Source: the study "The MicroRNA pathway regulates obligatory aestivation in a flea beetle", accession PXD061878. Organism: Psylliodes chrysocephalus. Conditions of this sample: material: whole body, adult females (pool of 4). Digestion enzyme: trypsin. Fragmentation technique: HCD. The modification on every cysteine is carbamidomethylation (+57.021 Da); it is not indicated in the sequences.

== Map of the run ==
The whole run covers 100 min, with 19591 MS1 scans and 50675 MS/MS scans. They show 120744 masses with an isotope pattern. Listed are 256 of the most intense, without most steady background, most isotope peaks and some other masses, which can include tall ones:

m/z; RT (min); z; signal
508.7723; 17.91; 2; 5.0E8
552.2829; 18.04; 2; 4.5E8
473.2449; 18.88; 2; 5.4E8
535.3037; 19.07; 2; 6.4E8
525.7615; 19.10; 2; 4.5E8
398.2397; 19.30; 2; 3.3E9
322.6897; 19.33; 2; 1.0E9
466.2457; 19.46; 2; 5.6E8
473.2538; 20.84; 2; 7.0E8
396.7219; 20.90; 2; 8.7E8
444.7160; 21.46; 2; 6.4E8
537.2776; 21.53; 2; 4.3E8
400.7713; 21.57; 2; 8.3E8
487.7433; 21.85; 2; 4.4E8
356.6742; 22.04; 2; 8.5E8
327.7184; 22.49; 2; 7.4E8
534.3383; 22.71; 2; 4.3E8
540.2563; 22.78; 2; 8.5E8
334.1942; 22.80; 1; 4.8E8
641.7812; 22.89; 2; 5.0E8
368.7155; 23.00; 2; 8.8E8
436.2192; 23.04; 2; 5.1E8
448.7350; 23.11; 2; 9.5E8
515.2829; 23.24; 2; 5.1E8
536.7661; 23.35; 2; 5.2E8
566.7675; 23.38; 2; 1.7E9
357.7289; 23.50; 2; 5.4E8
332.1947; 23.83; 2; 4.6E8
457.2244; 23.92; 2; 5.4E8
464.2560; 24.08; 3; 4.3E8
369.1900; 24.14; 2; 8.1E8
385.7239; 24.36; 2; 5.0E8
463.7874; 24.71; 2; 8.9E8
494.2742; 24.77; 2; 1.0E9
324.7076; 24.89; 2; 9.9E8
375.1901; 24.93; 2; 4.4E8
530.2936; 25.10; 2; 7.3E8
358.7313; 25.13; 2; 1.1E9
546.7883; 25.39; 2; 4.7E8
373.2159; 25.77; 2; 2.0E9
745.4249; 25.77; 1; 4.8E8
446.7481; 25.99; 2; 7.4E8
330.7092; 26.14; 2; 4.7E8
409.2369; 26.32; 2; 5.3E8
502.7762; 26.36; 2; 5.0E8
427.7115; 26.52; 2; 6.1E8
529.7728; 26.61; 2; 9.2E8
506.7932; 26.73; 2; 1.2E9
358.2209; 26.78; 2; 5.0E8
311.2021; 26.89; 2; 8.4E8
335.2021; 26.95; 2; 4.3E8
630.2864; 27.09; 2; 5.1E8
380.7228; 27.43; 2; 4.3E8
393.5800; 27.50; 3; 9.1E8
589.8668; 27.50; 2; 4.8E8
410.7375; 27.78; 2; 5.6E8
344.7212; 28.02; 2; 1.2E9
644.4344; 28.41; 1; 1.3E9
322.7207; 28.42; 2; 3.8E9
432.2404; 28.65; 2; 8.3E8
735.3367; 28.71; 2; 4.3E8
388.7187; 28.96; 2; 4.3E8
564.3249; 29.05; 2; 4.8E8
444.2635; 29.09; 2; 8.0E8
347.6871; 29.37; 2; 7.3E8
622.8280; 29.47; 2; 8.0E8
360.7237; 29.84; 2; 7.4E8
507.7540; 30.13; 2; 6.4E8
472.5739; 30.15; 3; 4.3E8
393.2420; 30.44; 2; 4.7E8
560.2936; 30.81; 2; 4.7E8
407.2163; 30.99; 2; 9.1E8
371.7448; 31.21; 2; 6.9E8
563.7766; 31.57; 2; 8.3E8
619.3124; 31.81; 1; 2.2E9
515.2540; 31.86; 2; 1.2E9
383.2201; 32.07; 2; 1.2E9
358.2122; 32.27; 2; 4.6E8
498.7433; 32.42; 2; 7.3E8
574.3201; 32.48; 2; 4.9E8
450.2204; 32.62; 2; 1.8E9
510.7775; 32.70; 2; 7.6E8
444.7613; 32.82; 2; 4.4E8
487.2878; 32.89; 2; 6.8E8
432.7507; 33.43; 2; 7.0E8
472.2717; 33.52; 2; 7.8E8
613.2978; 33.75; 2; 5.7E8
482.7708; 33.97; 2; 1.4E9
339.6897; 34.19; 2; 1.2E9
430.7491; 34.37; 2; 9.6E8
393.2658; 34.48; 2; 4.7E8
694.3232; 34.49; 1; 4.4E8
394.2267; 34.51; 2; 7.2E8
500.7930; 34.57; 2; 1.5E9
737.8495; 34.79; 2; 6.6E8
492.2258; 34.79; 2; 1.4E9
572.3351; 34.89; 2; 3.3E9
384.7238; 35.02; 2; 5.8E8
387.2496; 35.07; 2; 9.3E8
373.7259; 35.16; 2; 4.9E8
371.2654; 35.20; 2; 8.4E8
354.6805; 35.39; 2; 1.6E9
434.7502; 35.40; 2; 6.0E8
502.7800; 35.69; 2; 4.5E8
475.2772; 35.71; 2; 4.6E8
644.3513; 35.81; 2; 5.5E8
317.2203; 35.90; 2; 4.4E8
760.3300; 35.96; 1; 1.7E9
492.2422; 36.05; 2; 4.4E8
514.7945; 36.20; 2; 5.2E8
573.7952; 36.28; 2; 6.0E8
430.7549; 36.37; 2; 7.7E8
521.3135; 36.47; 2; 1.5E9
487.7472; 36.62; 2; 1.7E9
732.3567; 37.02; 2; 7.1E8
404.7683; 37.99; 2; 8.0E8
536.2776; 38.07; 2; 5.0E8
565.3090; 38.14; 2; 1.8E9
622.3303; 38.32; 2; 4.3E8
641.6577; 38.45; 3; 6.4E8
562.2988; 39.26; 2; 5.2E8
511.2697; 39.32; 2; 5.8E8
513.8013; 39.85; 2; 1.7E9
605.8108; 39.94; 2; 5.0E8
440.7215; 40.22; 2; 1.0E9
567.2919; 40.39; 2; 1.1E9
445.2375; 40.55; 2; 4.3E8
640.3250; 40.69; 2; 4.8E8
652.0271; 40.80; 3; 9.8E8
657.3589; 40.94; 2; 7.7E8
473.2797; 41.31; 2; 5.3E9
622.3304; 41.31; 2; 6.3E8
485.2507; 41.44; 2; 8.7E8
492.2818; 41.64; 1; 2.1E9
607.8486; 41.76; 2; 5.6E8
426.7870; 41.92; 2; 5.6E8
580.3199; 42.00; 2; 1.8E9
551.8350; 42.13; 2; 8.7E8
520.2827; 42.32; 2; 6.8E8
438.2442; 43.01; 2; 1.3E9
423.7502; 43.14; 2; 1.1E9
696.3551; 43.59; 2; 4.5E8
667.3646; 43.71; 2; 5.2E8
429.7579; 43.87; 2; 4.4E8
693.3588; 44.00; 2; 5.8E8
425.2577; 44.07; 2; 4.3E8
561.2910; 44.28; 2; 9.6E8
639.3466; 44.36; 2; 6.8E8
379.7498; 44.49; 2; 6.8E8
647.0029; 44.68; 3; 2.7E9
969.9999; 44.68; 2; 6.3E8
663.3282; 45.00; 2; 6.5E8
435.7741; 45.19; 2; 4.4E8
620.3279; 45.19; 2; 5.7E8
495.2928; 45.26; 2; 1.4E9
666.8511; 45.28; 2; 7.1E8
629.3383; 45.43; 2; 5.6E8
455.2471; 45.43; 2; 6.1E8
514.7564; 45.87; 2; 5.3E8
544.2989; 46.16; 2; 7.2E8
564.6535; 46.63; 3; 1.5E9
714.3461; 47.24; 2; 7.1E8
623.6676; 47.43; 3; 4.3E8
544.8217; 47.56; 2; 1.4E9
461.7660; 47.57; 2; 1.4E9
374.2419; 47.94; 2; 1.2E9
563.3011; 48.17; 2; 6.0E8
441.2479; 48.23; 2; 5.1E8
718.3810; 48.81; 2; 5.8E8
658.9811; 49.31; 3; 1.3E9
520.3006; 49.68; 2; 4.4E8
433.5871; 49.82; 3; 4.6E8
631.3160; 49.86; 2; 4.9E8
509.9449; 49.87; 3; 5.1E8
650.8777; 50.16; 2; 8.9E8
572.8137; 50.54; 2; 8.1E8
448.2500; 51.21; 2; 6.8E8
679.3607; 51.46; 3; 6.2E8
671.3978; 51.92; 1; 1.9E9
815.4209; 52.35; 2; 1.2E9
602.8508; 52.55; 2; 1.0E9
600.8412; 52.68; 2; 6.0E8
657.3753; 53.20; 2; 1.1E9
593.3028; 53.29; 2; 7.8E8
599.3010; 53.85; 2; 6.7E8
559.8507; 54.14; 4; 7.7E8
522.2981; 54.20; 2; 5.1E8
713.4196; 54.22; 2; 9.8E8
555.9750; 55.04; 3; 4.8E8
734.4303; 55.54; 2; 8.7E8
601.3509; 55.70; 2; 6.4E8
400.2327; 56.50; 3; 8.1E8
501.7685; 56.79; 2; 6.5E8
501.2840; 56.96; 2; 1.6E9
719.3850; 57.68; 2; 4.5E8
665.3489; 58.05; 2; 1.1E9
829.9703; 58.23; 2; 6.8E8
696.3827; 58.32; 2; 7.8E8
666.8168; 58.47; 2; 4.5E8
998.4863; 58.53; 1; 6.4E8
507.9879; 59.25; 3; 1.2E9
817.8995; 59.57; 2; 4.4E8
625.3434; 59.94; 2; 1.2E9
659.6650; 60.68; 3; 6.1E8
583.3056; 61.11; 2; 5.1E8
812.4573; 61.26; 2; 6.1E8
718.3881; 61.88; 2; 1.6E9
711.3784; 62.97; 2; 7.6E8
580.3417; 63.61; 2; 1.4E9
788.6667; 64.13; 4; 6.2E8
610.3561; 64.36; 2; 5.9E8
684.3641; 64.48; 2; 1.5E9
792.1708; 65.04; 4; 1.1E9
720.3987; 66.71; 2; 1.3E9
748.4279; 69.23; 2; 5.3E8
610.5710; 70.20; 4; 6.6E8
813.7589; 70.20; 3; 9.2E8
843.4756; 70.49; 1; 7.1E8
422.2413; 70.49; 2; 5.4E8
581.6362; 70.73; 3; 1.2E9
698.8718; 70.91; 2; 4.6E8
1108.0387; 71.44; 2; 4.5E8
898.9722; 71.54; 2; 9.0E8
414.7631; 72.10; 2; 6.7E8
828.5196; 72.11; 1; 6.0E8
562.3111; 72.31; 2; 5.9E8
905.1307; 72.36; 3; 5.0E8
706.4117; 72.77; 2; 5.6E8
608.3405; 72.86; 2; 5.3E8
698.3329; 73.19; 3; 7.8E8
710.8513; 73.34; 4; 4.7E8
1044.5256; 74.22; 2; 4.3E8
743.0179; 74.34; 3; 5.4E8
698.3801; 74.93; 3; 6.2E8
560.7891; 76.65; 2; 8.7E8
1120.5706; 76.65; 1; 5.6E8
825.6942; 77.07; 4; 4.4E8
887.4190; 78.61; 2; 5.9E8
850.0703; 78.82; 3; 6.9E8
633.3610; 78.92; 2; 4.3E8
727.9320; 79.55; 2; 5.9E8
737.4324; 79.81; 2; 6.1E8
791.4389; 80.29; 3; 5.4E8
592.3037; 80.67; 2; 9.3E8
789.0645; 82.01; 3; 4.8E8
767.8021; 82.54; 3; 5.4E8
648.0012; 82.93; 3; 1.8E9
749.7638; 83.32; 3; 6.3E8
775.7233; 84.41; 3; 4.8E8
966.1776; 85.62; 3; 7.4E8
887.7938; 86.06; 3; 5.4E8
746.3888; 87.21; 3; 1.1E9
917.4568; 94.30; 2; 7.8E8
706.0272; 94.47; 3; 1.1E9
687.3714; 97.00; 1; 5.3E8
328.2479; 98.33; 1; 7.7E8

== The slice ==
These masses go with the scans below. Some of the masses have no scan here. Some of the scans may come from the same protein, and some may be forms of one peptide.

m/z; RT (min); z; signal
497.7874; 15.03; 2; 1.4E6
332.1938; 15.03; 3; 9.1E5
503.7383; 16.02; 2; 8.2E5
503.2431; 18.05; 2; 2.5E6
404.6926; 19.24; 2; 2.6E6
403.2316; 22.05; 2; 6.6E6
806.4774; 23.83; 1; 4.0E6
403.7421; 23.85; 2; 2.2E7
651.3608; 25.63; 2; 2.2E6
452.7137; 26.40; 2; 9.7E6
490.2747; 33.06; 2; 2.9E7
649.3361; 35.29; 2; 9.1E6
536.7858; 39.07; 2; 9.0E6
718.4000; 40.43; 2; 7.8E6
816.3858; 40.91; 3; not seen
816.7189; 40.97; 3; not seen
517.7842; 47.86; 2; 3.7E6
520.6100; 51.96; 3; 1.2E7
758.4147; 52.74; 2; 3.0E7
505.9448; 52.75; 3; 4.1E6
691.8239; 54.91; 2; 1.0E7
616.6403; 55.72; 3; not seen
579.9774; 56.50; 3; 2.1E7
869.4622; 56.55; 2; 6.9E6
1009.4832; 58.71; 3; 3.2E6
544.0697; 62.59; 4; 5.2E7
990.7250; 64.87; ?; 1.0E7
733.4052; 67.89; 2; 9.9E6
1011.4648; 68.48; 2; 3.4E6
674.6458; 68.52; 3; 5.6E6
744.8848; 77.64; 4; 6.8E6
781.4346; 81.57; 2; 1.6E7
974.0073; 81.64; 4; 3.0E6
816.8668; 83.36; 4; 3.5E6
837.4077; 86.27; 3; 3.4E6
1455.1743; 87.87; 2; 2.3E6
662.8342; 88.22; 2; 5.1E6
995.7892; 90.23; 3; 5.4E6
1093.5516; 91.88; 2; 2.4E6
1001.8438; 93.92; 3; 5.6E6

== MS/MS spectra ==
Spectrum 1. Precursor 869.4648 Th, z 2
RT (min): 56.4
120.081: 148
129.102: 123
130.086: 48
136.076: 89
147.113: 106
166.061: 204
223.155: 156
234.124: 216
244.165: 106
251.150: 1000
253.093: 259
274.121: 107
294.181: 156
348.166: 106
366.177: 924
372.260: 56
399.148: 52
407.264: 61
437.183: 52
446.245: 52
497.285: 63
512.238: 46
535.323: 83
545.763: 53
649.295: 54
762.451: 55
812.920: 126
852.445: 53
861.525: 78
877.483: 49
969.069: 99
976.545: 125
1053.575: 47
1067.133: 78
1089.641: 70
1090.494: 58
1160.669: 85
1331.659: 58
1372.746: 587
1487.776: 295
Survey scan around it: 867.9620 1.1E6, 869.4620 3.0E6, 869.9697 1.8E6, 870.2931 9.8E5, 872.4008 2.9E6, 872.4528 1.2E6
Matched peaks: 251.150 is b2, 366.177 is b3, 1372.746 is y12, 1487.776 is y13, 253.093 is int(HD), 223.155 is a2, 294.181 is y2, 120.081 is imm(F), 812.920 is y14 2+, 976.545 is y8, 129.102 is y1-H2O, 147.113 is y1, 348.166 is b3-H2O, 1160.669 is y10, 535.323 is y4, 861.525 is y7, 407.264 is y3, 1331.659 is b12, 762.451 is y6, 649.295 is b6, 545.763 is b10 2+, 399.148 is int(DPDA), 130.086 is y1-NH3, 512.238 is int(PDAID)
Top candidate: LHDPDAIDVNIQIFK, probability 0.99
Protein: RING-type E3 ubiquitin transferase (PSYICH_LOCUS4049, A0A9P0GAD8)

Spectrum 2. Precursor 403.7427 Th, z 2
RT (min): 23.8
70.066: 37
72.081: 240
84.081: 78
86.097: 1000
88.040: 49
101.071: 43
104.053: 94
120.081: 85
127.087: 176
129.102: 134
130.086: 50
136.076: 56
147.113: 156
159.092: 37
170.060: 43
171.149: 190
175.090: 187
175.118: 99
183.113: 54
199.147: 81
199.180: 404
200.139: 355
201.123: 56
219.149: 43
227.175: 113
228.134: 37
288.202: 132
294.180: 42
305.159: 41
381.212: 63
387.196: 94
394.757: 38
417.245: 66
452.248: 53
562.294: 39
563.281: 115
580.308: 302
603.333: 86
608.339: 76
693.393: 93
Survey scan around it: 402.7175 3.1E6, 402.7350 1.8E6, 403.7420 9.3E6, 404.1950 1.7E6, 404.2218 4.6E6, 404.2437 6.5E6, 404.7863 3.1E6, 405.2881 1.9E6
Matched peaks: 86.097 is imm(L/I), 199.180 is a2, 580.308 is y5, 147.113 is y1, 129.102 is y1-H2O, 563.281 is y5-NH3, 227.175 is b2, 693.393 is y6, 120.081 is imm(F), 84.081 is imm(K-NH3), 381.212 is y3, 452.248 is y4, 130.086 is y1-NH3, 101.071 is imm(Q), 294.180 is y2, 562.294 is y5-H2O
Top candidate: ILQASFK, probability 0.99
Protein: Microtubule-associated protein RP/EB family member 1 (PSYICH_LOCUS1335, A0A9P0CF06)

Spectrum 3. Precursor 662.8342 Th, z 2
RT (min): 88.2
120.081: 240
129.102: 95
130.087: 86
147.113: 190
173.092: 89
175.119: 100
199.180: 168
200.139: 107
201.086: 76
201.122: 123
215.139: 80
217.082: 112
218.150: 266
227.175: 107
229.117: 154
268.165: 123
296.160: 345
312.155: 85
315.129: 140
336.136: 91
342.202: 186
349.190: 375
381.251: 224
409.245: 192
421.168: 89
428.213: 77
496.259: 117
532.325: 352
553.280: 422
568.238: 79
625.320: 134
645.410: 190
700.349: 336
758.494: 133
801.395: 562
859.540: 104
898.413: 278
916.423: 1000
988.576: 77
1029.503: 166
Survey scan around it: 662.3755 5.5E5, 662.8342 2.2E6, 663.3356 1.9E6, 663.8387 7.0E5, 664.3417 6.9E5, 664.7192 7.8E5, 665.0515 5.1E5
Matched peaks: 916.423 is y8, 801.395 is y7, 553.280 is y5, 349.190 is y3, 296.160 is b3, 700.349 is y6, 898.413 is y8-H2O, 218.150 is y2, 120.081 is imm(F), 381.251 is a4, 409.245 is b4, 147.113 is y1, 342.202 is int(LLD), 199.180 is int(LL-CO), 1029.503 is y9, 229.117 is int(LD), 625.320 is b6, 268.165 is a3, 201.122 is y2-NH3, 496.259 is y4, 217.082 is int(DT), 200.139 is y2-H2O, 227.175 is int(LL), 129.102 is y1-H2O, 336.136 is int(GFM), 130.087 is y1-NH3
Top candidate: (pyro)-QALLDTFGFMAK, probability 0.99
Protein: Globin domain-containing protein (PSYICH_LOCUS9337, A0A9P0CSF6)

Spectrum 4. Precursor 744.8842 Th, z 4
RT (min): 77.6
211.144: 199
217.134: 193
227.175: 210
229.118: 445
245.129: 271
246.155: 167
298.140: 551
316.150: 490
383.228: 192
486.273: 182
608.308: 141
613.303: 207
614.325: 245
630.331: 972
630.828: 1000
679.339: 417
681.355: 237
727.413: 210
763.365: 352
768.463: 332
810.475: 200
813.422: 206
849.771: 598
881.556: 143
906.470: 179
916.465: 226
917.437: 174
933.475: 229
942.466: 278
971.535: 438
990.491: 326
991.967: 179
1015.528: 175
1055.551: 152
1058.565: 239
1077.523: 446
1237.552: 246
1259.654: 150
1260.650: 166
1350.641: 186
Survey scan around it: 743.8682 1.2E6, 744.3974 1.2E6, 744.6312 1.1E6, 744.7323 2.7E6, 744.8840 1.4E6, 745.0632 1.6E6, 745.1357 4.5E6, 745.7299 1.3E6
Matched peaks: 849.771 is y24 3+, 298.140 is b3-H2O, 316.150 is b3, 229.118 is b2, 942.466 is y8, 916.465 is y26 3+, 613.303 is y5, 813.422 is y7, 991.967 is y18 2+, 246.155 is y2, 1055.551 is y9
Top candidate: IDSIPLLAGLHSGSEIGEMLESLHTEAR via the M+1 peak, probability 0.90
Protein: Protein misato (PSYICH_LOCUS14430, A0A9P0D4A7)

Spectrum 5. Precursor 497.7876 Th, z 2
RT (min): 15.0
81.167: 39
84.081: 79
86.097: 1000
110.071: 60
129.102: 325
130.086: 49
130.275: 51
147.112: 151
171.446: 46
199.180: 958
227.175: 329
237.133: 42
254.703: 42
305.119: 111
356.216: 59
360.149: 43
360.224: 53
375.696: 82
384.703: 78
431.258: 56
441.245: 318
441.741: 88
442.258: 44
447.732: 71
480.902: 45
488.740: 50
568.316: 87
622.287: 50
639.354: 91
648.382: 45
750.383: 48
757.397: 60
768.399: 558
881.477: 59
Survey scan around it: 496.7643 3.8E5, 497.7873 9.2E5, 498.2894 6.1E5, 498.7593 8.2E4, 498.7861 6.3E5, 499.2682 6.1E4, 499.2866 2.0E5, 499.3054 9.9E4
Matched peaks: 86.097 is imm(L/I), 199.180 is a2, 768.399 is y7, 227.175 is b2, 129.102 is y1-H2O, 441.245 is y8 2+, 147.112 is y1, 639.354 is y6, 568.316 is y5, 375.696 is y7-H2O 2+, 84.081 is imm(K-NH3), 384.703 is y7 2+, 110.071 is imm(H), 356.216 is b3, 881.477 is y8, 431.258 is y4, 360.224 is y3, 130.086 is y1-NH3, 750.383 is y7-H2O
Top candidate: IIEAHANVK, probability 0.99
Protein: FERM domain-containing protein (PSYICH_LOCUS11397, A0A9P0GGX1)

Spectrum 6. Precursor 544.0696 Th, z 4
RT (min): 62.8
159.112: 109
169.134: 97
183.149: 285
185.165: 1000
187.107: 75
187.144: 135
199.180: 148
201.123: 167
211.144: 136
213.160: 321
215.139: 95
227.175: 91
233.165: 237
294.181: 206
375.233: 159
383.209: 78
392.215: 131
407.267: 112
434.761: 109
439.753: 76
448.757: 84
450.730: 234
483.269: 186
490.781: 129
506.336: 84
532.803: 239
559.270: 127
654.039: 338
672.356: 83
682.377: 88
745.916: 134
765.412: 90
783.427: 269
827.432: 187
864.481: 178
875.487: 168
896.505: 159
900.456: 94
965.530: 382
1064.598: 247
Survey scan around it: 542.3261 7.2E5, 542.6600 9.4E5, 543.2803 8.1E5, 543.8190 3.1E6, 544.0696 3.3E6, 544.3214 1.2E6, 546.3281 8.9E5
Matched peaks: no assignments
Top candidate: unknown

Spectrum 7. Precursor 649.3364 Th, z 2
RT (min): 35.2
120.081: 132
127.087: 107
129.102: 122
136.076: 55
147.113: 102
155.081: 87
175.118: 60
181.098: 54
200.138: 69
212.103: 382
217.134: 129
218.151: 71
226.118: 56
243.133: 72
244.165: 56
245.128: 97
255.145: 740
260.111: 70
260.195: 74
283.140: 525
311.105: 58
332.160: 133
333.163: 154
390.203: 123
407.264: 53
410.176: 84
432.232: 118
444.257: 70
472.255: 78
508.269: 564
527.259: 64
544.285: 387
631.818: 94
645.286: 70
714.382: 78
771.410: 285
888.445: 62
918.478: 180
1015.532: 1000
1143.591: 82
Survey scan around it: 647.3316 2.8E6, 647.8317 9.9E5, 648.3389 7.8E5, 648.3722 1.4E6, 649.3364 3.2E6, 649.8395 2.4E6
Matched peaks: 1015.532 is y10, 255.145 is a4, 508.269 is y10 2+, 283.140 is b4, 544.285 is y5, 212.103 is b3, 771.410 is y8, 918.478 is y9, 120.081 is imm(F), 127.087 is a2, 245.128 is y2-NH3, 155.081 is b2, 1143.591 is y12, 472.255 is int(PFGGL), 714.382 is y7, 527.259 is b6, 175.118 is y1, 226.118 is int(PGA)
Top candidate: GPGAPFGGLPGQSR, probability 0.99
Protein: RRM domain-containing protein (PSYICH_LOCUS3163, A0A9P0G9Z4)

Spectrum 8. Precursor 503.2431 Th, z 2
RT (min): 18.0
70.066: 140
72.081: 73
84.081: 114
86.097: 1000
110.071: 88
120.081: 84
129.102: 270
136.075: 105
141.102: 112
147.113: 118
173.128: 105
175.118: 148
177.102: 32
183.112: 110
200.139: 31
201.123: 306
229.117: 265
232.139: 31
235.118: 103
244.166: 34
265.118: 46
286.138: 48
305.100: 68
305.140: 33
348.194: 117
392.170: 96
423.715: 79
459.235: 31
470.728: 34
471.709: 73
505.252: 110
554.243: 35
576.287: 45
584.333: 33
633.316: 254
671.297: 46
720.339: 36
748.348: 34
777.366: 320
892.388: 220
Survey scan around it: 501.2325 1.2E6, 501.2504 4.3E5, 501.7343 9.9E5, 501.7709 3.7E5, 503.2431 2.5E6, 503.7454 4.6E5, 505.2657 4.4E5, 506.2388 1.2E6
Matched peaks: 86.097 is imm(L/I), 777.366 is y8, 201.123 is a2, 229.117 is b2, 633.316 is y6, 892.388 is y9, 175.118 is y1, 505.252 is y4, 392.170 is y3, 286.138 is b3, 576.287 is y5, 720.339 is y7, 232.139 is y2
Top candidate: IDGSGALCGR, probability 0.99
Protein: RING-type E3 ubiquitin transferase (PSYICH_LOCUS4049, A0A9P0GAD8)

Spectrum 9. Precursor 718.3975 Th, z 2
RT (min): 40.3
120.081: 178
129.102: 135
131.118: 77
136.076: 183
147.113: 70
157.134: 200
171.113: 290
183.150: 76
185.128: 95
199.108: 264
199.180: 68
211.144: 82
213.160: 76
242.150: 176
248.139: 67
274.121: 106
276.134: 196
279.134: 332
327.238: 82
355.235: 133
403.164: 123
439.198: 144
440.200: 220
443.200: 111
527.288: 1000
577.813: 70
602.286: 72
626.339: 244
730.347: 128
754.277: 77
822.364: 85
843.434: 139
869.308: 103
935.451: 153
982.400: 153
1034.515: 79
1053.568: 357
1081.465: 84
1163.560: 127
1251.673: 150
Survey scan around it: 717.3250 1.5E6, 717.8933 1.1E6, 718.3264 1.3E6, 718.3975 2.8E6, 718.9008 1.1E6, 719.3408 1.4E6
Matched peaks: 527.288 is y9 2+, 1053.568 is y9, 626.339 is y11 2+, 157.134 is a2, 1251.673 is y11, 843.434 is y7, 355.235 is int(LLQ), 730.347 is y6, 185.128 is b2, 602.286 is y5, 577.813 is y10 2+
Top candidate: AIPTPLLQNESPR, probability 0.99
Protein: Microtubule-associated protein RP/EB family member 1 (PSYICH_LOCUS1335, A0A9P0CF06)
Probably mixed in: ICEVLECASDLK (2+, m/z 718.84): 147.113 is y1, 274.121 is b2, 403.164 is b3, 822.364 is y7, 935.451 is y8, 1034.515 is y9, 1163.560 is y10

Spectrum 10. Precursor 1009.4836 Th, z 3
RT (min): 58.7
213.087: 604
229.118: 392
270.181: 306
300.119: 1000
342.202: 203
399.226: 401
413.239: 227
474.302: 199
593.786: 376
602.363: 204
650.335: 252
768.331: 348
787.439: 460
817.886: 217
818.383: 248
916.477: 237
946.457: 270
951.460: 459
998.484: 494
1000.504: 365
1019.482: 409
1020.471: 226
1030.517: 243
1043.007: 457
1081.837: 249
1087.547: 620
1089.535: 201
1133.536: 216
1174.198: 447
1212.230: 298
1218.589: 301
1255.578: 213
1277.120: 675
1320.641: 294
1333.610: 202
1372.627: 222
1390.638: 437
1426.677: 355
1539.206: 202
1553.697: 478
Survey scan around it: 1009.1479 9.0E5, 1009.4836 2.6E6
Matched peaks: 300.119 is int(PDS), 1277.120 is y23 2+, 1087.547 is y10, 1553.697 is y14, 787.439 is y7, 1043.007 is y19 2+, 1390.638 is y13, 1426.677 is y26 2+, 1218.589 is y11, 1320.641 is y24 2+, 1030.517 is y9, 916.477 is y8, 1372.627 is y13-H2O, 602.363 is y5, 1333.610 is y12, 474.302 is y4
Top candidate: TAPDSPGWQPHLAIYGDMGNENAQSLVR via the M+2 peak, probability 0.99
Protein: Purple acid phosphatase (PSYICH_LOCUS823, A0A9P0CID5)

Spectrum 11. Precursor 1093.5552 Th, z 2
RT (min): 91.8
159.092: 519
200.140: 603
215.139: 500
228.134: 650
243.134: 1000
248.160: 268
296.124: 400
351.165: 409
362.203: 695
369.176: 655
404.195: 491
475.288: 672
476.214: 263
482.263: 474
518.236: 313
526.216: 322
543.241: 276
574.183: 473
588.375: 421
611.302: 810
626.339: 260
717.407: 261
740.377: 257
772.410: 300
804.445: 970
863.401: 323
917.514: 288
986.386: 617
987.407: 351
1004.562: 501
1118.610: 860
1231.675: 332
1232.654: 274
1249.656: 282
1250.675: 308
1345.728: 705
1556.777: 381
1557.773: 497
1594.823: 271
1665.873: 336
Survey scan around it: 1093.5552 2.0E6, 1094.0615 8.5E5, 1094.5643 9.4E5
Matched peaks: no assignments
Top candidate: not identified

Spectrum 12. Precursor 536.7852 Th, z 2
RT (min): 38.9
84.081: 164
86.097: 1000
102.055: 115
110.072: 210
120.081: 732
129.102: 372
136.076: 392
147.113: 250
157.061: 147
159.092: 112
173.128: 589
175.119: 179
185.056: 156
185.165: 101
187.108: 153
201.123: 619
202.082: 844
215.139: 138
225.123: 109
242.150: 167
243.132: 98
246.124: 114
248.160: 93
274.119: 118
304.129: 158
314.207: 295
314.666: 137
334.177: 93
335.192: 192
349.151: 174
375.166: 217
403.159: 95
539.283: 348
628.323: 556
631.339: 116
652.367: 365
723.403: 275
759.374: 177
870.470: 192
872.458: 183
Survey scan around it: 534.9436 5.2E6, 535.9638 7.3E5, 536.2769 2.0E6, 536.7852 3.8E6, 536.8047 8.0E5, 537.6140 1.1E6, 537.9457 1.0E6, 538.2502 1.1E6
Matched peaks: 86.097 is imm(L/I), 201.123 is b2, 173.128 is a2, 628.323 is y5, 314.207 is b3, 175.119 is y1, 314.666 is y5 2+
Top candidate: SLLMPQPMR, probability 0.70 or other, probability 0.30
Protein: Eukaryotic translation initiation factor 5B (PSYICH_LOCUS5341, A0A9P0GBQ5), if the peptide is right
Probably mixed in: SNFALGFSTK (2+, m/z 536.28): 147.113 is y1, 202.082 is b2, 248.160 is y2, 335.192 is y3, 349.151 is b3, 539.283 is y5, 652.367 is y6, 723.403 is y7, 870.470 is y8

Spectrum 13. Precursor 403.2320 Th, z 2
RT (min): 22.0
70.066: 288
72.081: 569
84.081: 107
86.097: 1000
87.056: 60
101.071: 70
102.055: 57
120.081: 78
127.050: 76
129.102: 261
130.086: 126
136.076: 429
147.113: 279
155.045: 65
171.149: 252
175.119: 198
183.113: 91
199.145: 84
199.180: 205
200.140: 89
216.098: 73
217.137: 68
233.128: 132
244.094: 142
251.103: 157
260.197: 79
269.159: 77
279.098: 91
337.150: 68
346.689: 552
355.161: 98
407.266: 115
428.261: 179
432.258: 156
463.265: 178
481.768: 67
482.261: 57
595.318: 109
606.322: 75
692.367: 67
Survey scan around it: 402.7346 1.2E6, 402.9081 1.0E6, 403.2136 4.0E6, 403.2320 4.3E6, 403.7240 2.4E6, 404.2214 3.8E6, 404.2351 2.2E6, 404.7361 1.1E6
Matched peaks: 86.097 is imm(L/I), 346.689 is y6 2+, 136.076 is imm(Y), 70.066 is imm(P), 175.119 is y1, 251.103 is int(YS), 432.258 is y4, 595.318 is y5, 692.367 is y6
Top candidate: IPYSGIR, probability 0.95
Protein: Eukaryotic translation initiation factor 5B (PSYICH_LOCUS5341, A0A9P0GBQ5)

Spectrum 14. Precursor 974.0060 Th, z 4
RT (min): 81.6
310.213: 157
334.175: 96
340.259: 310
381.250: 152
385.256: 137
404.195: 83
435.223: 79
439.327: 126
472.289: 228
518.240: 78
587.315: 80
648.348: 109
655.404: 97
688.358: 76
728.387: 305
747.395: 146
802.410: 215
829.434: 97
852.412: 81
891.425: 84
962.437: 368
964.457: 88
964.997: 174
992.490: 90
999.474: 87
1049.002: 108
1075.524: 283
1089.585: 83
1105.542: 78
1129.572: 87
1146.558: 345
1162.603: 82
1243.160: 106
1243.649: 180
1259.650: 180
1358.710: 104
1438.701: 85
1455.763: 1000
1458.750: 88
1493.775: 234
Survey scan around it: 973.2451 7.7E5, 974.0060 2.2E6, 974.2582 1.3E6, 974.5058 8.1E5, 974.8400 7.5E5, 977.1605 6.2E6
Matched peaks: no assignments
Top candidate: no peptide assigned

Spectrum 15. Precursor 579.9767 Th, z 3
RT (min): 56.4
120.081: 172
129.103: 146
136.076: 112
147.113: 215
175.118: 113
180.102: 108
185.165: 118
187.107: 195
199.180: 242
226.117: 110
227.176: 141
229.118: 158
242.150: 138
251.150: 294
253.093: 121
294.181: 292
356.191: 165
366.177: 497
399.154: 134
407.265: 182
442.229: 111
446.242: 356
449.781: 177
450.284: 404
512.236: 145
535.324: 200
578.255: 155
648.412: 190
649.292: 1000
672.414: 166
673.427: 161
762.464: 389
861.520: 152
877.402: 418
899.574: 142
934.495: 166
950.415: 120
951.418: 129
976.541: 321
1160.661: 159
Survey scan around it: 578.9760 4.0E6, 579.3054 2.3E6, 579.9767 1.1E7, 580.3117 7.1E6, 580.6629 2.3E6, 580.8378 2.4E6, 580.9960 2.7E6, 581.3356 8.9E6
The same neutral mass as scan 1, at another charge and at about the same time. The peaks in common include that scan's b6, y1, y2, y3, y4, y7, y8 and y10.
Matched peaks: 649.292 is b6, 366.177 is b3, 877.402 is b8, 976.541 is y8, 251.150 is b2, 294.181 is y2, 147.113 is y1, 535.324 is y4, 648.412 is y5, 407.265 is y3, 120.081 is imm(F), 356.191 is int(NIQ), 1160.661 is y10, 229.118 is int(ID), 578.255 is b5, 861.520 is y7, 129.103 is y1-H2O, 512.236 is int(PDAID), 242.150 is int(IQ), 253.093 is int(HD), 442.229 is int(IDVN)
Top candidate: LHDPDAIDVNIQIFK, probability 0.99
Protein: RING-type E3 ubiquitin transferase (PSYICH_LOCUS4049, A0A9P0GAD8)

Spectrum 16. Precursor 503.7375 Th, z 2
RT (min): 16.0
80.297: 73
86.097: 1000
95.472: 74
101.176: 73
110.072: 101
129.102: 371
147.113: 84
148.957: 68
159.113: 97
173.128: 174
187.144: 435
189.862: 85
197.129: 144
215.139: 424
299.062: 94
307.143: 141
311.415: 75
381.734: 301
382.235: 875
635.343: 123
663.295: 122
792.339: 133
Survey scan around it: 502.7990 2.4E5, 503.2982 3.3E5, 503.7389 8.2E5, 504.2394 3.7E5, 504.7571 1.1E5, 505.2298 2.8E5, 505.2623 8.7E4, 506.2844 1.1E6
Matched peaks: 86.097 is imm(L/I), 187.144 is a2, 215.139 is b2, 129.102 is y1-H2O, 197.129 is b2-H2O, 307.143 is y2, 792.339 is y6, 663.295 is y5, 147.113 is y1
Top candidate: LTECPVCK, probability 0.85 or other, probability 0.15
Protein: RING-type E3 ubiquitin transferase (PSYICH_LOCUS4049, A0A9P0GAD8)

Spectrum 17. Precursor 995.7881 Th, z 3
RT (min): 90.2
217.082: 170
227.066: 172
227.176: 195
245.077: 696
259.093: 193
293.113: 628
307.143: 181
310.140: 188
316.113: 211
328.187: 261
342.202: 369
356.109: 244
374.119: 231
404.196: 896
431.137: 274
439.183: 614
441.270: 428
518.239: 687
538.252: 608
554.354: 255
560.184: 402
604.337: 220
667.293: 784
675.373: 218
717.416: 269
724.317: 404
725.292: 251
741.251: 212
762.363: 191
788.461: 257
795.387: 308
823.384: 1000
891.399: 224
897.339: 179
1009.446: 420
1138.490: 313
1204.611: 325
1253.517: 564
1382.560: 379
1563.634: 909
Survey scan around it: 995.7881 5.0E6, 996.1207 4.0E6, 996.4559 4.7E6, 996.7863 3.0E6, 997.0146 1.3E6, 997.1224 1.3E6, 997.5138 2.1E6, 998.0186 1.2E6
Matched peaks: 1563.634 is y14, 667.293 is int(PPDEVE), 293.113 is y2-H2O, 439.183 is int(PPDE), 538.252 is int(PPDEV), 441.270 is b4, 342.202 is b3, 1204.611 is b11, 717.416 is b6, 328.187 is int(LDV), 788.461 is b7, 554.354 is b5, 356.109 is int(EED-H2O), 374.119 is int(EED), 741.251 is y6, 316.113 is int(EEG), 227.176 is b2, 310.140 is int(PPD), 897.339 is y8
Top candidate: ILDVLYATEEGFAPPDEVEGVGEEDEY, probability 0.90
Protein: Microtubule-associated protein RP/EB family member 1 (PSYICH_LOCUS1335, A0A9P0CF06)

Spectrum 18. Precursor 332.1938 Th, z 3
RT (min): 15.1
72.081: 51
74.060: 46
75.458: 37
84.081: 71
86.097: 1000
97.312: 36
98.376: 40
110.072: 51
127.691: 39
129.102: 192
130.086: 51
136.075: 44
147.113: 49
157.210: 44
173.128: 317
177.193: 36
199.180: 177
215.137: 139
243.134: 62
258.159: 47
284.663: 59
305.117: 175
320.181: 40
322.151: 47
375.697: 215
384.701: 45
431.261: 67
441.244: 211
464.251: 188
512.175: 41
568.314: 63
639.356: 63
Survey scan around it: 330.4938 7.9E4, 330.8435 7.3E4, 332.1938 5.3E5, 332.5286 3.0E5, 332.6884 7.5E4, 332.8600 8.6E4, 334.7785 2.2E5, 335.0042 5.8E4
Same neutral mass as scan 5, in a different charge state and at about the same time. Shared peaks include that scan's y1, y4, y5, y6, y7 2+ and y8 2+.
Matched peaks: 86.097 is imm(L/I), 375.697 is y7-H2O 2+, 441.244 is y8 2+, 129.102 is y1-H2O, 199.180 is a2, 215.137 is int(IE-CO), 84.081 is imm(K-NH3), 431.261 is y4, 568.314 is y5, 639.356 is y6, 243.134 is int(IE), 284.663 is y5 2+, 110.072 is imm(H), 72.081 is imm(V), 130.086 is y1-NH3, 147.113 is y1, 74.060 is y1 2+, 384.701 is y7 2+, 320.181 is y6 2+
Top candidate: IIEAHANVK, probability 0.99
Protein: FERM domain-containing protein (PSYICH_LOCUS11397, A0A9P0GGX1)

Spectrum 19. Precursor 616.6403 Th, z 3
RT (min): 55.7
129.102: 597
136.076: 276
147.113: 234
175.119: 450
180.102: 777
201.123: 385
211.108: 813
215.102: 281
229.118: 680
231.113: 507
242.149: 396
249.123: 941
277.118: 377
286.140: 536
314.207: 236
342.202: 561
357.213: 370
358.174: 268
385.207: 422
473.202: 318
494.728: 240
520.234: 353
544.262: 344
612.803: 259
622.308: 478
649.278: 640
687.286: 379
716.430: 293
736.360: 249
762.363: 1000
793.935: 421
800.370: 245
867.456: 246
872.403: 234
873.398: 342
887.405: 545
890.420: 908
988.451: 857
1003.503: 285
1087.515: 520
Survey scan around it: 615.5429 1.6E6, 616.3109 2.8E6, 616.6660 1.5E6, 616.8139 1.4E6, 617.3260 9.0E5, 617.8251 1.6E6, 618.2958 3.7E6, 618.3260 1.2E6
Matched peaks: 249.123 is a2, 988.451 is y8, 129.102 is y1-H2O, 887.405 is y7, 286.140 is int(DLG), 1087.515 is y9, 622.308 is y11 2+, 385.207 is int(VDLG), 687.286 is y5, 277.118 is b2, 357.213 is int(GVVT), 544.262 is y9 2+, 473.202 is b4-H2O, 358.174 is b3-H2O, 736.360 is y13 2+, 800.370 is y6, 494.728 is y8 2+, 147.113 is y1
Top candidate: EFVDLGVVTSIECNHK via the M+1 peak, probability 0.99
Protein: Eukaryotic translation initiation factor 5B (PSYICH_LOCUS5341, A0A9P0GBQ5)

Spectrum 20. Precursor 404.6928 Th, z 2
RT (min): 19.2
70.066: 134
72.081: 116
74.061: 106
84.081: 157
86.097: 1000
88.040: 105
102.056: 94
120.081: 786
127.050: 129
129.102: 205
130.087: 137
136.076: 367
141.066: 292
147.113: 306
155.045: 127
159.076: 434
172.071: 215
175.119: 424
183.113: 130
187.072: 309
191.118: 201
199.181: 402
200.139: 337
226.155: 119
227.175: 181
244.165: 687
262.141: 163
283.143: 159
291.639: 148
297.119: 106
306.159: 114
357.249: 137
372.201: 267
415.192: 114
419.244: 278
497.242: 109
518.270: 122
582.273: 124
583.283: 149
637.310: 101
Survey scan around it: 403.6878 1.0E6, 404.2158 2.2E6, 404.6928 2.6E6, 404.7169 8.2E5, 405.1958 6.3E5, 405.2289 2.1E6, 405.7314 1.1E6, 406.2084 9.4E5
Matched peaks: 86.097 is imm(L/I), 175.119 is y1, 419.244 is y3, 172.071 is b2, 155.045 is b2-NH3, 306.159 is y2, 637.310 is y5
Top candidate: GNSMLMR, probability 0.98
Protein: Microtubule-associated protein RP/EB family member 1 (PSYICH_LOCUS1335, A0A9P0CF06)

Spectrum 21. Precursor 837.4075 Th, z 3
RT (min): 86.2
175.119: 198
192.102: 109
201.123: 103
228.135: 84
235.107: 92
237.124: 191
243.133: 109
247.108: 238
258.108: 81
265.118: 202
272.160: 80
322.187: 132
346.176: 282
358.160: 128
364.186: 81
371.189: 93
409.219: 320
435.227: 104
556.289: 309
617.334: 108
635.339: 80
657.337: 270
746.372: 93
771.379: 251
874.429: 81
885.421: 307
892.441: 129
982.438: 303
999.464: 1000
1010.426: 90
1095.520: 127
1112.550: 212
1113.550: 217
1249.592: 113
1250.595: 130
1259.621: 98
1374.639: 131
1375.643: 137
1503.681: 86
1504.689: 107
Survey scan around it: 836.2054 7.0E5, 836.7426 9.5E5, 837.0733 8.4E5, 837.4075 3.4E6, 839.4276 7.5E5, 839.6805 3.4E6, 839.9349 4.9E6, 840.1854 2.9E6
Matched peaks: 999.464 is y8, 409.219 is y3, 556.289 is y4, 885.421 is y7, 982.438 is y8-NH3, 346.176 is b3-H2O, 657.337 is y5, 771.379 is y6, 247.108 is b2-H2O, 1113.550 is y19-H2O 2+, 1112.550 is y9, 265.118 is b2, 175.119 is y1, 237.124 is a2, 1375.643 is y11 13C, 322.187 is y2, 1374.639 is y11, 1250.595 is b11 13C, 892.441 is b8, 358.160 is int(LED), 1095.520 is y9-NH3, 1249.592 is b11, 243.133 is int(LE), 617.334 is b6-H2O, 1504.689 is y12 13C, 435.227 is b4, 201.123 is int(TV), 1259.621 is y10, 746.372 is b7-H2O, 235.107 is int(FS), 1503.681 is y12, 228.135 is int(IN), 874.429 is b8-H2O, 364.186 is b3, 258.108 is int(EQ), 272.160 is int(TVA), 635.339 is b6
Top candidate: YTVASLEQLEDFINNNTFSFR via the M+2 peak, probability 0.99
Protein: RING-type E3 ubiquitin transferase (PSYICH_LOCUS4049, A0A9P0GAD8)

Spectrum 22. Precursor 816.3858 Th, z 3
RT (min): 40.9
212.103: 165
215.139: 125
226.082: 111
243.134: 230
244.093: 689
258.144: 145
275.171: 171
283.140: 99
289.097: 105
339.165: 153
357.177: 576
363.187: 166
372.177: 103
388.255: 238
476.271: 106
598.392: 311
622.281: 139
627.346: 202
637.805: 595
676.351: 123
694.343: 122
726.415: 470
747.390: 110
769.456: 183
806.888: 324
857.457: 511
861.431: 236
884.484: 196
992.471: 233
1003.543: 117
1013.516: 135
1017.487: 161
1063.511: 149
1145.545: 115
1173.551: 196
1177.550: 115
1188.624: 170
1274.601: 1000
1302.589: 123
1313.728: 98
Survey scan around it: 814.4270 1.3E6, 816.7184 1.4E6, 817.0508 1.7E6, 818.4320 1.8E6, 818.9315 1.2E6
Matched peaks: 857.457 is b7, 726.415 is b6, 598.392 is y5, 388.255 is y3, 243.134 is int(IE), 627.346 is b5, 1173.551 is y10, 884.484 is y8, 769.456 is y7, 275.171 is y2, 212.103 is int(NP), 1017.487 is b8, 258.144 is y2-NH3, 215.139 is int(IE-CO), 1302.589 is y11, 1145.545 is b9, 289.097 is int(CQ)
Top candidate: LRDIEVMCQECEDGNPIIQK, probability 0.99
Protein: Microtubule-associated protein RP/EB family member 1 (PSYICH_LOCUS1335, A0A9P0CF06)

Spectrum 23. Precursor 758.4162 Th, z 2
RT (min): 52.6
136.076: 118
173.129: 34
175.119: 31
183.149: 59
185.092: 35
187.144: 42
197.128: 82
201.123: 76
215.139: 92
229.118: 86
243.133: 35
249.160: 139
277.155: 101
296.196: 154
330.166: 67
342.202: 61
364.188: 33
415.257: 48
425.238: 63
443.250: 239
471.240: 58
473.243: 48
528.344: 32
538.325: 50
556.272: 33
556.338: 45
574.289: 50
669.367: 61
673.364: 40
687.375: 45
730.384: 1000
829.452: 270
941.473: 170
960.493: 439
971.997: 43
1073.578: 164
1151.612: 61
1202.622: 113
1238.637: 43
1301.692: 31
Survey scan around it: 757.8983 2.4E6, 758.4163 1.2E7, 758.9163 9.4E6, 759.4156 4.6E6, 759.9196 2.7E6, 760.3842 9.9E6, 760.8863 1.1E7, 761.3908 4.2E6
Matched peaks: 730.384 is y7, 960.493 is y9, 829.452 is y8, 443.250 is b4, 1073.578 is y10, 296.196 is b3-H2O, 1202.622 is y11, 215.139 is b2, 229.118 is int(VE), 197.128 is b2-H2O, 201.123 is int(TV), 330.166 is int(TVE), 425.238 is b4-H2O, 669.367 is b6-H2O, 342.202 is int(VEI), 538.325 is b5-H2O, 415.257 is a4, 473.243 is int(VEIM), 556.338 is b5, 687.375 is b6, 187.144 is a2, 243.133 is int(EI), 185.092 is int(PS), 173.129 is int(TV-CO), 556.272 is int(PSSQVG), 1301.692 is y12, 175.119 is y1
Top candidate: LTVEIMVPSSQVGR, probability 0.99
Protein: RRM domain-containing protein (PSYICH_LOCUS3163, A0A9P0G9Z4)
Probably mixed in: YLSPLPNTYTFAK (2+, m/z 757.90): 277.155 is b2, 364.188 is b3, 941.473 is y8, 1151.612 is y10, 1238.637 is y11

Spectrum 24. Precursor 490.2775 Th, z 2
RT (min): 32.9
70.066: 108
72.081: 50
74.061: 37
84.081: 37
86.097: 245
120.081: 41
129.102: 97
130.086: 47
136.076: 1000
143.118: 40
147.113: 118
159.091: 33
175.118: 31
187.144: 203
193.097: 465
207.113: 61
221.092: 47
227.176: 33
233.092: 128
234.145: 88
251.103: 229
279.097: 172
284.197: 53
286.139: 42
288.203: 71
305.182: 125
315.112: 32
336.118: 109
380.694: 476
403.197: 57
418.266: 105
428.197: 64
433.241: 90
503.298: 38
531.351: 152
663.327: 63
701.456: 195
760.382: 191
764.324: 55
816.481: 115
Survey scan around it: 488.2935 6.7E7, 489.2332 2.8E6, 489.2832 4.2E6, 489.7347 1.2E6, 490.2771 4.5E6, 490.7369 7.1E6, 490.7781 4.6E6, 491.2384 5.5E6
Matched peaks: 136.076 is imm(Y), 86.097 is imm(L/I), 251.103 is a2, 701.456 is y7, 279.097 is b2, 531.351 is y5, 305.182 is y3, 147.113 is y1, 816.481 is y8, 336.118 is b3, 418.266 is y4, 129.102 is y1-H2O, 234.145 is y2, 284.197 is int(GII), 130.086 is y1-NH3, 286.139 is int(DGI), 84.081 is imm(K-NH3), 227.176 is int(II)
Top candidate: YDGIILASK, probability 0.99
Protein: 60S ribosomal protein L11 (PSYICH_LOCUS5900, A0A9P0CUR4)

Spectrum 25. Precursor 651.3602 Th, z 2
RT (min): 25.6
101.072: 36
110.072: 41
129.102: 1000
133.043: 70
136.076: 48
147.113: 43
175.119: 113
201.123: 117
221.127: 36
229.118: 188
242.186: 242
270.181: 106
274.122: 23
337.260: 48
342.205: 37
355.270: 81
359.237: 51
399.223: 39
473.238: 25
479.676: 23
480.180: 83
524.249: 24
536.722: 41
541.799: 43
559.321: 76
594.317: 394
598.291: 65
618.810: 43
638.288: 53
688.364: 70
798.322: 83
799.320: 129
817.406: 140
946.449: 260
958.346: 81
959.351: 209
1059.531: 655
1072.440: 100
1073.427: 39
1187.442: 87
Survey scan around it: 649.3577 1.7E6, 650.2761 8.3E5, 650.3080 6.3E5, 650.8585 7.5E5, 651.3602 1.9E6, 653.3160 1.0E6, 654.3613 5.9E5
Matched peaks: 1059.531 is y9, 594.317 is y10 2+, 946.449 is y8, 242.186 is b2, 817.406 is y7, 175.119 is y1, 355.270 is b3, 559.321 is y5, 688.364 is y6, 359.237 is y3, 337.260 is b3-H2O
Top candidate: IKLEEEAEIAR via the M+1 peak, probability 0.99
Protein: Eukaryotic translation initiation factor 5B (PSYICH_LOCUS5341, A0A9P0GBQ5)

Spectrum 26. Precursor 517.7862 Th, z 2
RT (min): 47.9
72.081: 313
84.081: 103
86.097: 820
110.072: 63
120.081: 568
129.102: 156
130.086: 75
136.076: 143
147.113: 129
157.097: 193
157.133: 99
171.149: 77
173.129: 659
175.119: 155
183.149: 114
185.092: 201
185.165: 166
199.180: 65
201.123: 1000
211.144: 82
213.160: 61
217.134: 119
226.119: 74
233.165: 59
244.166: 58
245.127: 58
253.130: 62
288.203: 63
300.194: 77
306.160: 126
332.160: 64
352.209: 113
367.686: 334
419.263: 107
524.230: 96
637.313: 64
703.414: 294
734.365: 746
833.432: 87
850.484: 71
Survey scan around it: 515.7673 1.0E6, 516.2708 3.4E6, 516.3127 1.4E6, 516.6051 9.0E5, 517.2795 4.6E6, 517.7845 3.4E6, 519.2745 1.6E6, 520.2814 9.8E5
Matched peaks: 201.123 is y2-NH3, 86.097 is imm(L/I), 120.081 is imm(F), 703.414 is y6, 185.092 is b2, 157.097 is a2, 129.102 is y1-H2O, 147.113 is y1, 217.134 is int(PF-CO), 352.209 is y6 2+, 84.081 is imm(K-NH3), 130.086 is y1-NH3, 226.119 is int(PQ), 850.484 is y7, 332.160 is b3, 245.127 is int(PF)
Top candidate: SPFPQIFAK, probability 0.90
Protein: Protein misato (PSYICH_LOCUS14430, A0A9P0D4A7)

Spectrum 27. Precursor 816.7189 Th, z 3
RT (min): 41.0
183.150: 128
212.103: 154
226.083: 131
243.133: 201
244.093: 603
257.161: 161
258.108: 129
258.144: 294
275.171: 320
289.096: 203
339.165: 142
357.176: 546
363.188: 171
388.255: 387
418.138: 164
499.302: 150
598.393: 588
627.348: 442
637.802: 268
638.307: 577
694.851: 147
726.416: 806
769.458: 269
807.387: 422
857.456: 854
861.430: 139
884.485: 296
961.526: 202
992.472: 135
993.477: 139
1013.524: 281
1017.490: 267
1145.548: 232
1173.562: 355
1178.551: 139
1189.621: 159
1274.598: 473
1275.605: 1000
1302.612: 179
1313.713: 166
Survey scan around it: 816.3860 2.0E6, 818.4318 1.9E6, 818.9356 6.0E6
Matched peaks: 1275.605 is b10 13C, 857.456 is b7, 726.416 is b6, 598.393 is y5, 638.307 is b10 2+ 13C, 1274.598 is b10, 627.348 is b5, 388.255 is y3, 1173.562 is y10, 275.171 is y2, 884.485 is y8, 258.144 is y2-NH3, 1013.524 is y9, 769.458 is y7, 637.802 is b10 2+, 1017.490 is b8, 1145.548 is b9, 289.096 is int(CQ), 243.133 is int(IE), 1302.612 is y11, 418.138 is int(CQE), 257.161 is y2-H2O, 212.103 is int(NP), 258.108 is int(QE)
Top candidate: LRDIEVMCQECEDGNPIIQK via the M+1 peak, probability 0.99
Protein: Microtubule-associated protein RP/EB family member 1 (PSYICH_LOCUS1335, A0A9P0CF06)

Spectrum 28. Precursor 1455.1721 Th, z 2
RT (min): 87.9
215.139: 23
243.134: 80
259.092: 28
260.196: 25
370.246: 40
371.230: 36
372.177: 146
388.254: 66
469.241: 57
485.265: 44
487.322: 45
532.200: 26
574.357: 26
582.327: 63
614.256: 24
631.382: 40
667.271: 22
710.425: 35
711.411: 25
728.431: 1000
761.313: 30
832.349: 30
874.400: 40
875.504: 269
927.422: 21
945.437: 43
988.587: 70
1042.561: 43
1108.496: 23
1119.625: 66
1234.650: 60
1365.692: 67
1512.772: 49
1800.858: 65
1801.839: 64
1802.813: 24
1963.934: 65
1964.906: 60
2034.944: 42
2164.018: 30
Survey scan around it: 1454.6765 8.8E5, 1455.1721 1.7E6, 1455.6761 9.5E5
Matched peaks: 728.431 is y7, 875.504 is y8, 372.177 is b3, 243.134 is b2, 988.587 is y9, 1365.692 is y12, 388.254 is y3, 1119.625 is y10, 1800.858 is y15, 1963.934 is y16, 582.327 is int(PGSVQL), 1234.650 is y11, 469.241 is int(PGSVQ), 1512.772 is y13, 487.322 is y4, 485.265 is b4, 945.437 is b9, 2034.944 is y17, 874.400 is b8, 370.246 is y3-H2O, 631.382 is y6, 371.230 is y3-NH3, 710.425 is y7-H2O, 259.092 is int(EE), 574.357 is y5, 260.196 is y2, 711.411 is y7-NH3, 215.139 is a2, 1108.496 is b10, 927.422 is b9-H2O
Top candidate: IEELCTGAAYCQFMDMLFPGSVQLK via the M+1 peak, probability 0.98
Protein: Microtubule-associated protein RP/EB family member 1 (PSYICH_LOCUS1335, A0A9P0CF06)

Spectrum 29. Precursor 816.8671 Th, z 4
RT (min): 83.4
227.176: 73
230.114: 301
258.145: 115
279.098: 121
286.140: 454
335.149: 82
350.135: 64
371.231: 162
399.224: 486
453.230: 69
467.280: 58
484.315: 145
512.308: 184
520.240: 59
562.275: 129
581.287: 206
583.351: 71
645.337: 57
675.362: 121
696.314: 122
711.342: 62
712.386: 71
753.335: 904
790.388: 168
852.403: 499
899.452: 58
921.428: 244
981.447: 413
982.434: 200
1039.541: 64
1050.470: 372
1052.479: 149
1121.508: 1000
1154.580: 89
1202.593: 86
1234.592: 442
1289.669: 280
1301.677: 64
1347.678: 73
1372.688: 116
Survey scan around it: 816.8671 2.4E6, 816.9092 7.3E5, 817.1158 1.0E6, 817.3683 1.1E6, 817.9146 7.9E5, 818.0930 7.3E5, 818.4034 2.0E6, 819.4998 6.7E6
Matched peaks: 753.335 is y6, 852.403 is y7, 286.140 is int(EVG), 981.447 is y8, 581.287 is y4, 1052.479 is y9, 696.314 is y5, 1372.688 is b13, 1154.580 is b11, 453.230 is y3, 350.135 is int(YDA), 520.240 is b5
Top candidate: GLYDAILHVGDFAYDMDSNNAEVGDQFMR via the M+1 peak, probability 0.85 or other, probability 0.15
Protein: Purple acid phosphatase (PSYICH_LOCUS823, A0A9P0CID5)

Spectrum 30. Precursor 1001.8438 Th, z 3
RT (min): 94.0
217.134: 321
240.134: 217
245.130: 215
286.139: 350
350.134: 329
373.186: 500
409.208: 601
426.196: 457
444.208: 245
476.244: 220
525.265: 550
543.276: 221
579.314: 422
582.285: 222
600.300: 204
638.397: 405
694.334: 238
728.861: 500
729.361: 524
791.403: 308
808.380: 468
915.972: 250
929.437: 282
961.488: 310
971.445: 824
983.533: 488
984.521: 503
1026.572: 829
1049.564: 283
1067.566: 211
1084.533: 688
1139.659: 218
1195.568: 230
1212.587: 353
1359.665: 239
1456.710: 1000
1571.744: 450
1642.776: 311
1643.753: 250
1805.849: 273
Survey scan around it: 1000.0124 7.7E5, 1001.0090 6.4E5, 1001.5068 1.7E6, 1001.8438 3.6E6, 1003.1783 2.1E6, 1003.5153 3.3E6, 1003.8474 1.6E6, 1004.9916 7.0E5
Matched peaks: no assignments
Top candidate: no confident match

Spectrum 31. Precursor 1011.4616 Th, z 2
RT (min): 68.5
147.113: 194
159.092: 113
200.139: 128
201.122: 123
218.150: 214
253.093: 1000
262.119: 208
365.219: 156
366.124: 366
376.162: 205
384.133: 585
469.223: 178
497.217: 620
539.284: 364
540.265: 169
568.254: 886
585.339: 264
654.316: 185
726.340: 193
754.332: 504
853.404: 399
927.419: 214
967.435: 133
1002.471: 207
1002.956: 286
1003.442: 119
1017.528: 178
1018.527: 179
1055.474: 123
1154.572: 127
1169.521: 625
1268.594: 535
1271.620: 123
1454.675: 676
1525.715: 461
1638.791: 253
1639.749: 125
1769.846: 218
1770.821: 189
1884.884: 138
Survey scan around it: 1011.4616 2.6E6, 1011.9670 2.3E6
Matched peaks: 253.093 is b2, 568.254 is b5, 1454.675 is y12, 1169.521 is y10, 497.217 is b4, 384.133 is b3, 1268.594 is y11, 754.332 is b6, 1525.715 is y13, 853.404 is b7, 366.124 is b3-H2O, 539.284 is y5, 1002.956 is parent-NH3 2+, 1638.791 is y14, 1769.846 is y15, 218.150 is y2, 927.419 is y8, 1002.471 is parent-H2O 2+, 147.113 is y1, 726.340 is a6, 654.316 is y6, 469.223 is a4, 365.219 is y3, 1884.884 is y16, 967.435 is b8, 200.139 is y2-H2O, 1055.474 is y9, 201.122 is y2-NH3, 159.092 is imm(W)
Top candidate: HDMLAWVNQCLDSSFAK, probability 0.99
Protein: Microtubule-associated protein RP/EB family member 1 (PSYICH_LOCUS1335, A0A9P0CF06)

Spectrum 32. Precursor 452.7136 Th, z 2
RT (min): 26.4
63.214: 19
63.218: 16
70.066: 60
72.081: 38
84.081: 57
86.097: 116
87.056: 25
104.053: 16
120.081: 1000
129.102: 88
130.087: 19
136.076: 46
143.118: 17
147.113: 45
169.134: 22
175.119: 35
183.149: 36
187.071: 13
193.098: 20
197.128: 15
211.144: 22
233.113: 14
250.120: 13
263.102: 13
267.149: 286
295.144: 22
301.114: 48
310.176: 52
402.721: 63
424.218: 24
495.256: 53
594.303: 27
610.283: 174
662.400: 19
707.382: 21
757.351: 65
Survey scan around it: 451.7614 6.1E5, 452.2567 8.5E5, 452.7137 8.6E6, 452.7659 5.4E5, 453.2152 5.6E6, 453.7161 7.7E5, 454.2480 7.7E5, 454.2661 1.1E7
Matched peaks: 120.081 is imm(F), 267.149 is a2, 610.283 is y5, 129.102 is y1-H2O, 757.351 is y6, 84.081 is imm(K-NH3), 495.256 is y4, 310.176 is y2, 301.114 is int(DAN), 136.076 is imm(Y), 147.113 is y1, 87.056 is imm(N), 424.218 is y3, 295.144 is b2, 130.087 is y1-NH3, 187.071 is int(DA), 263.102 is int(FD)
Top candidate: FFDANYK, probability 0.99
Protein: Microtubule-associated protein RP/EB family member 1 (PSYICH_LOCUS1335, A0A9P0CF06)

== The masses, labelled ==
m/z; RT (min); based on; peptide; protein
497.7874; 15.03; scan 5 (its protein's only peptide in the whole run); IIEAHANVK; FERM domain-containing protein (A0A9P0GGX1) (rests on one peptide)
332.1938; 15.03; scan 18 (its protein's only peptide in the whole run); IIEAHANVK; FERM domain-containing protein (A0A9P0GGX1) (rests on one peptide)
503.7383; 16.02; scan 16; LTECPVCK; RING-type E3 ubiquitin transferase (A0A9P0GAD8)
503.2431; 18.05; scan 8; IDGSGALCGR; RING-type E3 ubiquitin transferase (A0A9P0GAD8)
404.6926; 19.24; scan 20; GNSMLMR; Microtubule-associated protein RP/EB family member 1 (A0A9P0CF06)
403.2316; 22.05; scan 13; IPYSGIR; Eukaryotic translation initiation factor 5B (A0A9P0GBQ5)
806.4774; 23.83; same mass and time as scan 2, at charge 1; ILQASFK; Microtubule-associated protein RP/EB family member 1 (A0A9P0CF06)
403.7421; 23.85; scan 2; ILQASFK; Microtubule-associated protein RP/EB family member 1 (A0A9P0CF06)
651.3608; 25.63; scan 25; IKLEEEAEIAR via the M+1 peak; Eukaryotic translation initiation factor 5B (A0A9P0GBQ5)
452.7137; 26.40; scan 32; FFDANYK; Microtubule-associated protein RP/EB family member 1 (A0A9P0CF06)
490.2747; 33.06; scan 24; YDGIILASK; 60S ribosomal protein L11 (A0A9P0CUR4)
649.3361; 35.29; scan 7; GPGAPFGGLPGQSR; RRM domain-containing protein (A0A9P0G9Z4)
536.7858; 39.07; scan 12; SLLMPQPMR (uncertain); Eukaryotic translation initiation factor 5B (A0A9P0GBQ5), if the peptide is right
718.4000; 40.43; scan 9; AIPTPLLQNESPR; Microtubule-associated protein RP/EB family member 1 (A0A9P0CF06)
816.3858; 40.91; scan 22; LRDIEVMCQECEDGNPIIQK; Microtubule-associated protein RP/EB family member 1 (A0A9P0CF06)
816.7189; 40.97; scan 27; LRDIEVMCQECEDGNPIIQK via the M+1 peak; Microtubule-associated protein RP/EB family member 1 (A0A9P0CF06)
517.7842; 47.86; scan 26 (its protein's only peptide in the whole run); SPFPQIFAK; Protein misato (A0A9P0D4A7) (rests on one peptide)
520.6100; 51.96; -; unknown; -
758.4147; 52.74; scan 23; LTVEIMVPSSQVGR; RRM domain-containing protein (A0A9P0G9Z4)
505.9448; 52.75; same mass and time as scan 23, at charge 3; LTVEIMVPSSQVGR; RRM domain-containing protein (A0A9P0G9Z4)
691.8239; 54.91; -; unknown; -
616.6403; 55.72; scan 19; EFVDLGVVTSIECNHK via the M+1 peak; Eukaryotic translation initiation factor 5B (A0A9P0GBQ5)
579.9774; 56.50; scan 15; LHDPDAIDVNIQIFK; RING-type E3 ubiquitin transferase (A0A9P0GAD8)
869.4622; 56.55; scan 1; LHDPDAIDVNIQIFK; RING-type E3 ubiquitin transferase (A0A9P0GAD8)
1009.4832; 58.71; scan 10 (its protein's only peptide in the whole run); TAPDSPGWQPHLAIYGDMGNENAQSLVR via the M+2 peak; Purple acid phosphatase (A0A9P0CID5) (rests on one peptide)
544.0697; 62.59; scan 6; unknown; -
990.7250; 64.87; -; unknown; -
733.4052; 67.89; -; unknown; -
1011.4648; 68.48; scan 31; HDMLAWVNQCLDSSFAK; Microtubule-associated protein RP/EB family member 1 (A0A9P0CF06)
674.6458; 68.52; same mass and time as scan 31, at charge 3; HDMLAWVNQCLDSSFAK; Microtubule-associated protein RP/EB family member 1 (A0A9P0CF06)
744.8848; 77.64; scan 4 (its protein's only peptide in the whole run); IDSIPLLAGLHSGSEIGEMLESLHTEAR via the M+1 peak; Protein misato (A0A9P0D4A7) (rests on one peptide)
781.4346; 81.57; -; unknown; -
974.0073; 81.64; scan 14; unknown; -
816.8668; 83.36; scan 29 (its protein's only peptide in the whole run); GLYDAILHVGDFAYDMDSNNAEVGDQFMR via the M+1 peak; Purple acid phosphatase (A0A9P0CID5) (rests on one peptide)
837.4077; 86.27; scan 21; YTVASLEQLEDFINNNTFSFR via the M+2 peak; RING-type E3 ubiquitin transferase (A0A9P0GAD8)
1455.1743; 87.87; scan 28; IEELCTGAAYCQFMDMLFPGSVQLK via the M+1 peak; Microtubule-associated protein RP/EB family member 1 (A0A9P0CF06)
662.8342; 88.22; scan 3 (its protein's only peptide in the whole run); (pyro)-QALLDTFGFMAK; Globin domain-containing protein (A0A9P0CSF6) (rests on one peptide)
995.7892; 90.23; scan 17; ILDVLYATEEGFAPPDEVEGVGEEDEY; Microtubule-associated protein RP/EB family member 1 (A0A9P0CF06)
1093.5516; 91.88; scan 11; unknown; -
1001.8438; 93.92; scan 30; unknown; -

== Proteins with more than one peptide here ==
- Scans 1, 8, 15, 16 and 21: 4 peptides of RING-type E3 ubiquitin transferase (PSYICH_LOCUS4049, A0A9P0GAD8). These scans cover residues 33-42, 225-239, 311-318 and 493-513 of its 519 residues.
- Scans 2, 9, 17, 20, 22, 27, 28, 31 and 32: 8 peptides of Microtubule-associated protein RP/EB family member 1 (PSYICH_LOCUS1335, A0A9P0CF06). These scans cover residues 18-59, 77-83, 114-120, 145-151, 153-165 and 231-277 of its 277 residues.
- Scans 4 and 26: 2 peptides of Protein misato (PSYICH_LOCUS14430, A0A9P0D4A7). These scans cover residues 459-467 and 486-513 of its 553 residues.
- Scans 7 and 23: 2 peptides of RRM domain-containing protein (PSYICH_LOCUS3163, A0A9P0G9Z4). These scans cover residues 196-209 and 511-524 of its 612 residues.
- Scans 10 and 29: 2 peptides of Purple acid phosphatase (PSYICH_LOCUS823, A0A9P0CID5). These scans cover residues 117-144 and 152-180 of its 450 residues.
- Scans 13, 19 and 25: 3 peptides of Eukaryotic translation initiation factor 5B (PSYICH_LOCUS5341, A0A9P0GBQ5). These scans cover residues 317-327, 925-931 and 1053-1068 of its 1142 residues. Scan 12 may belong here too.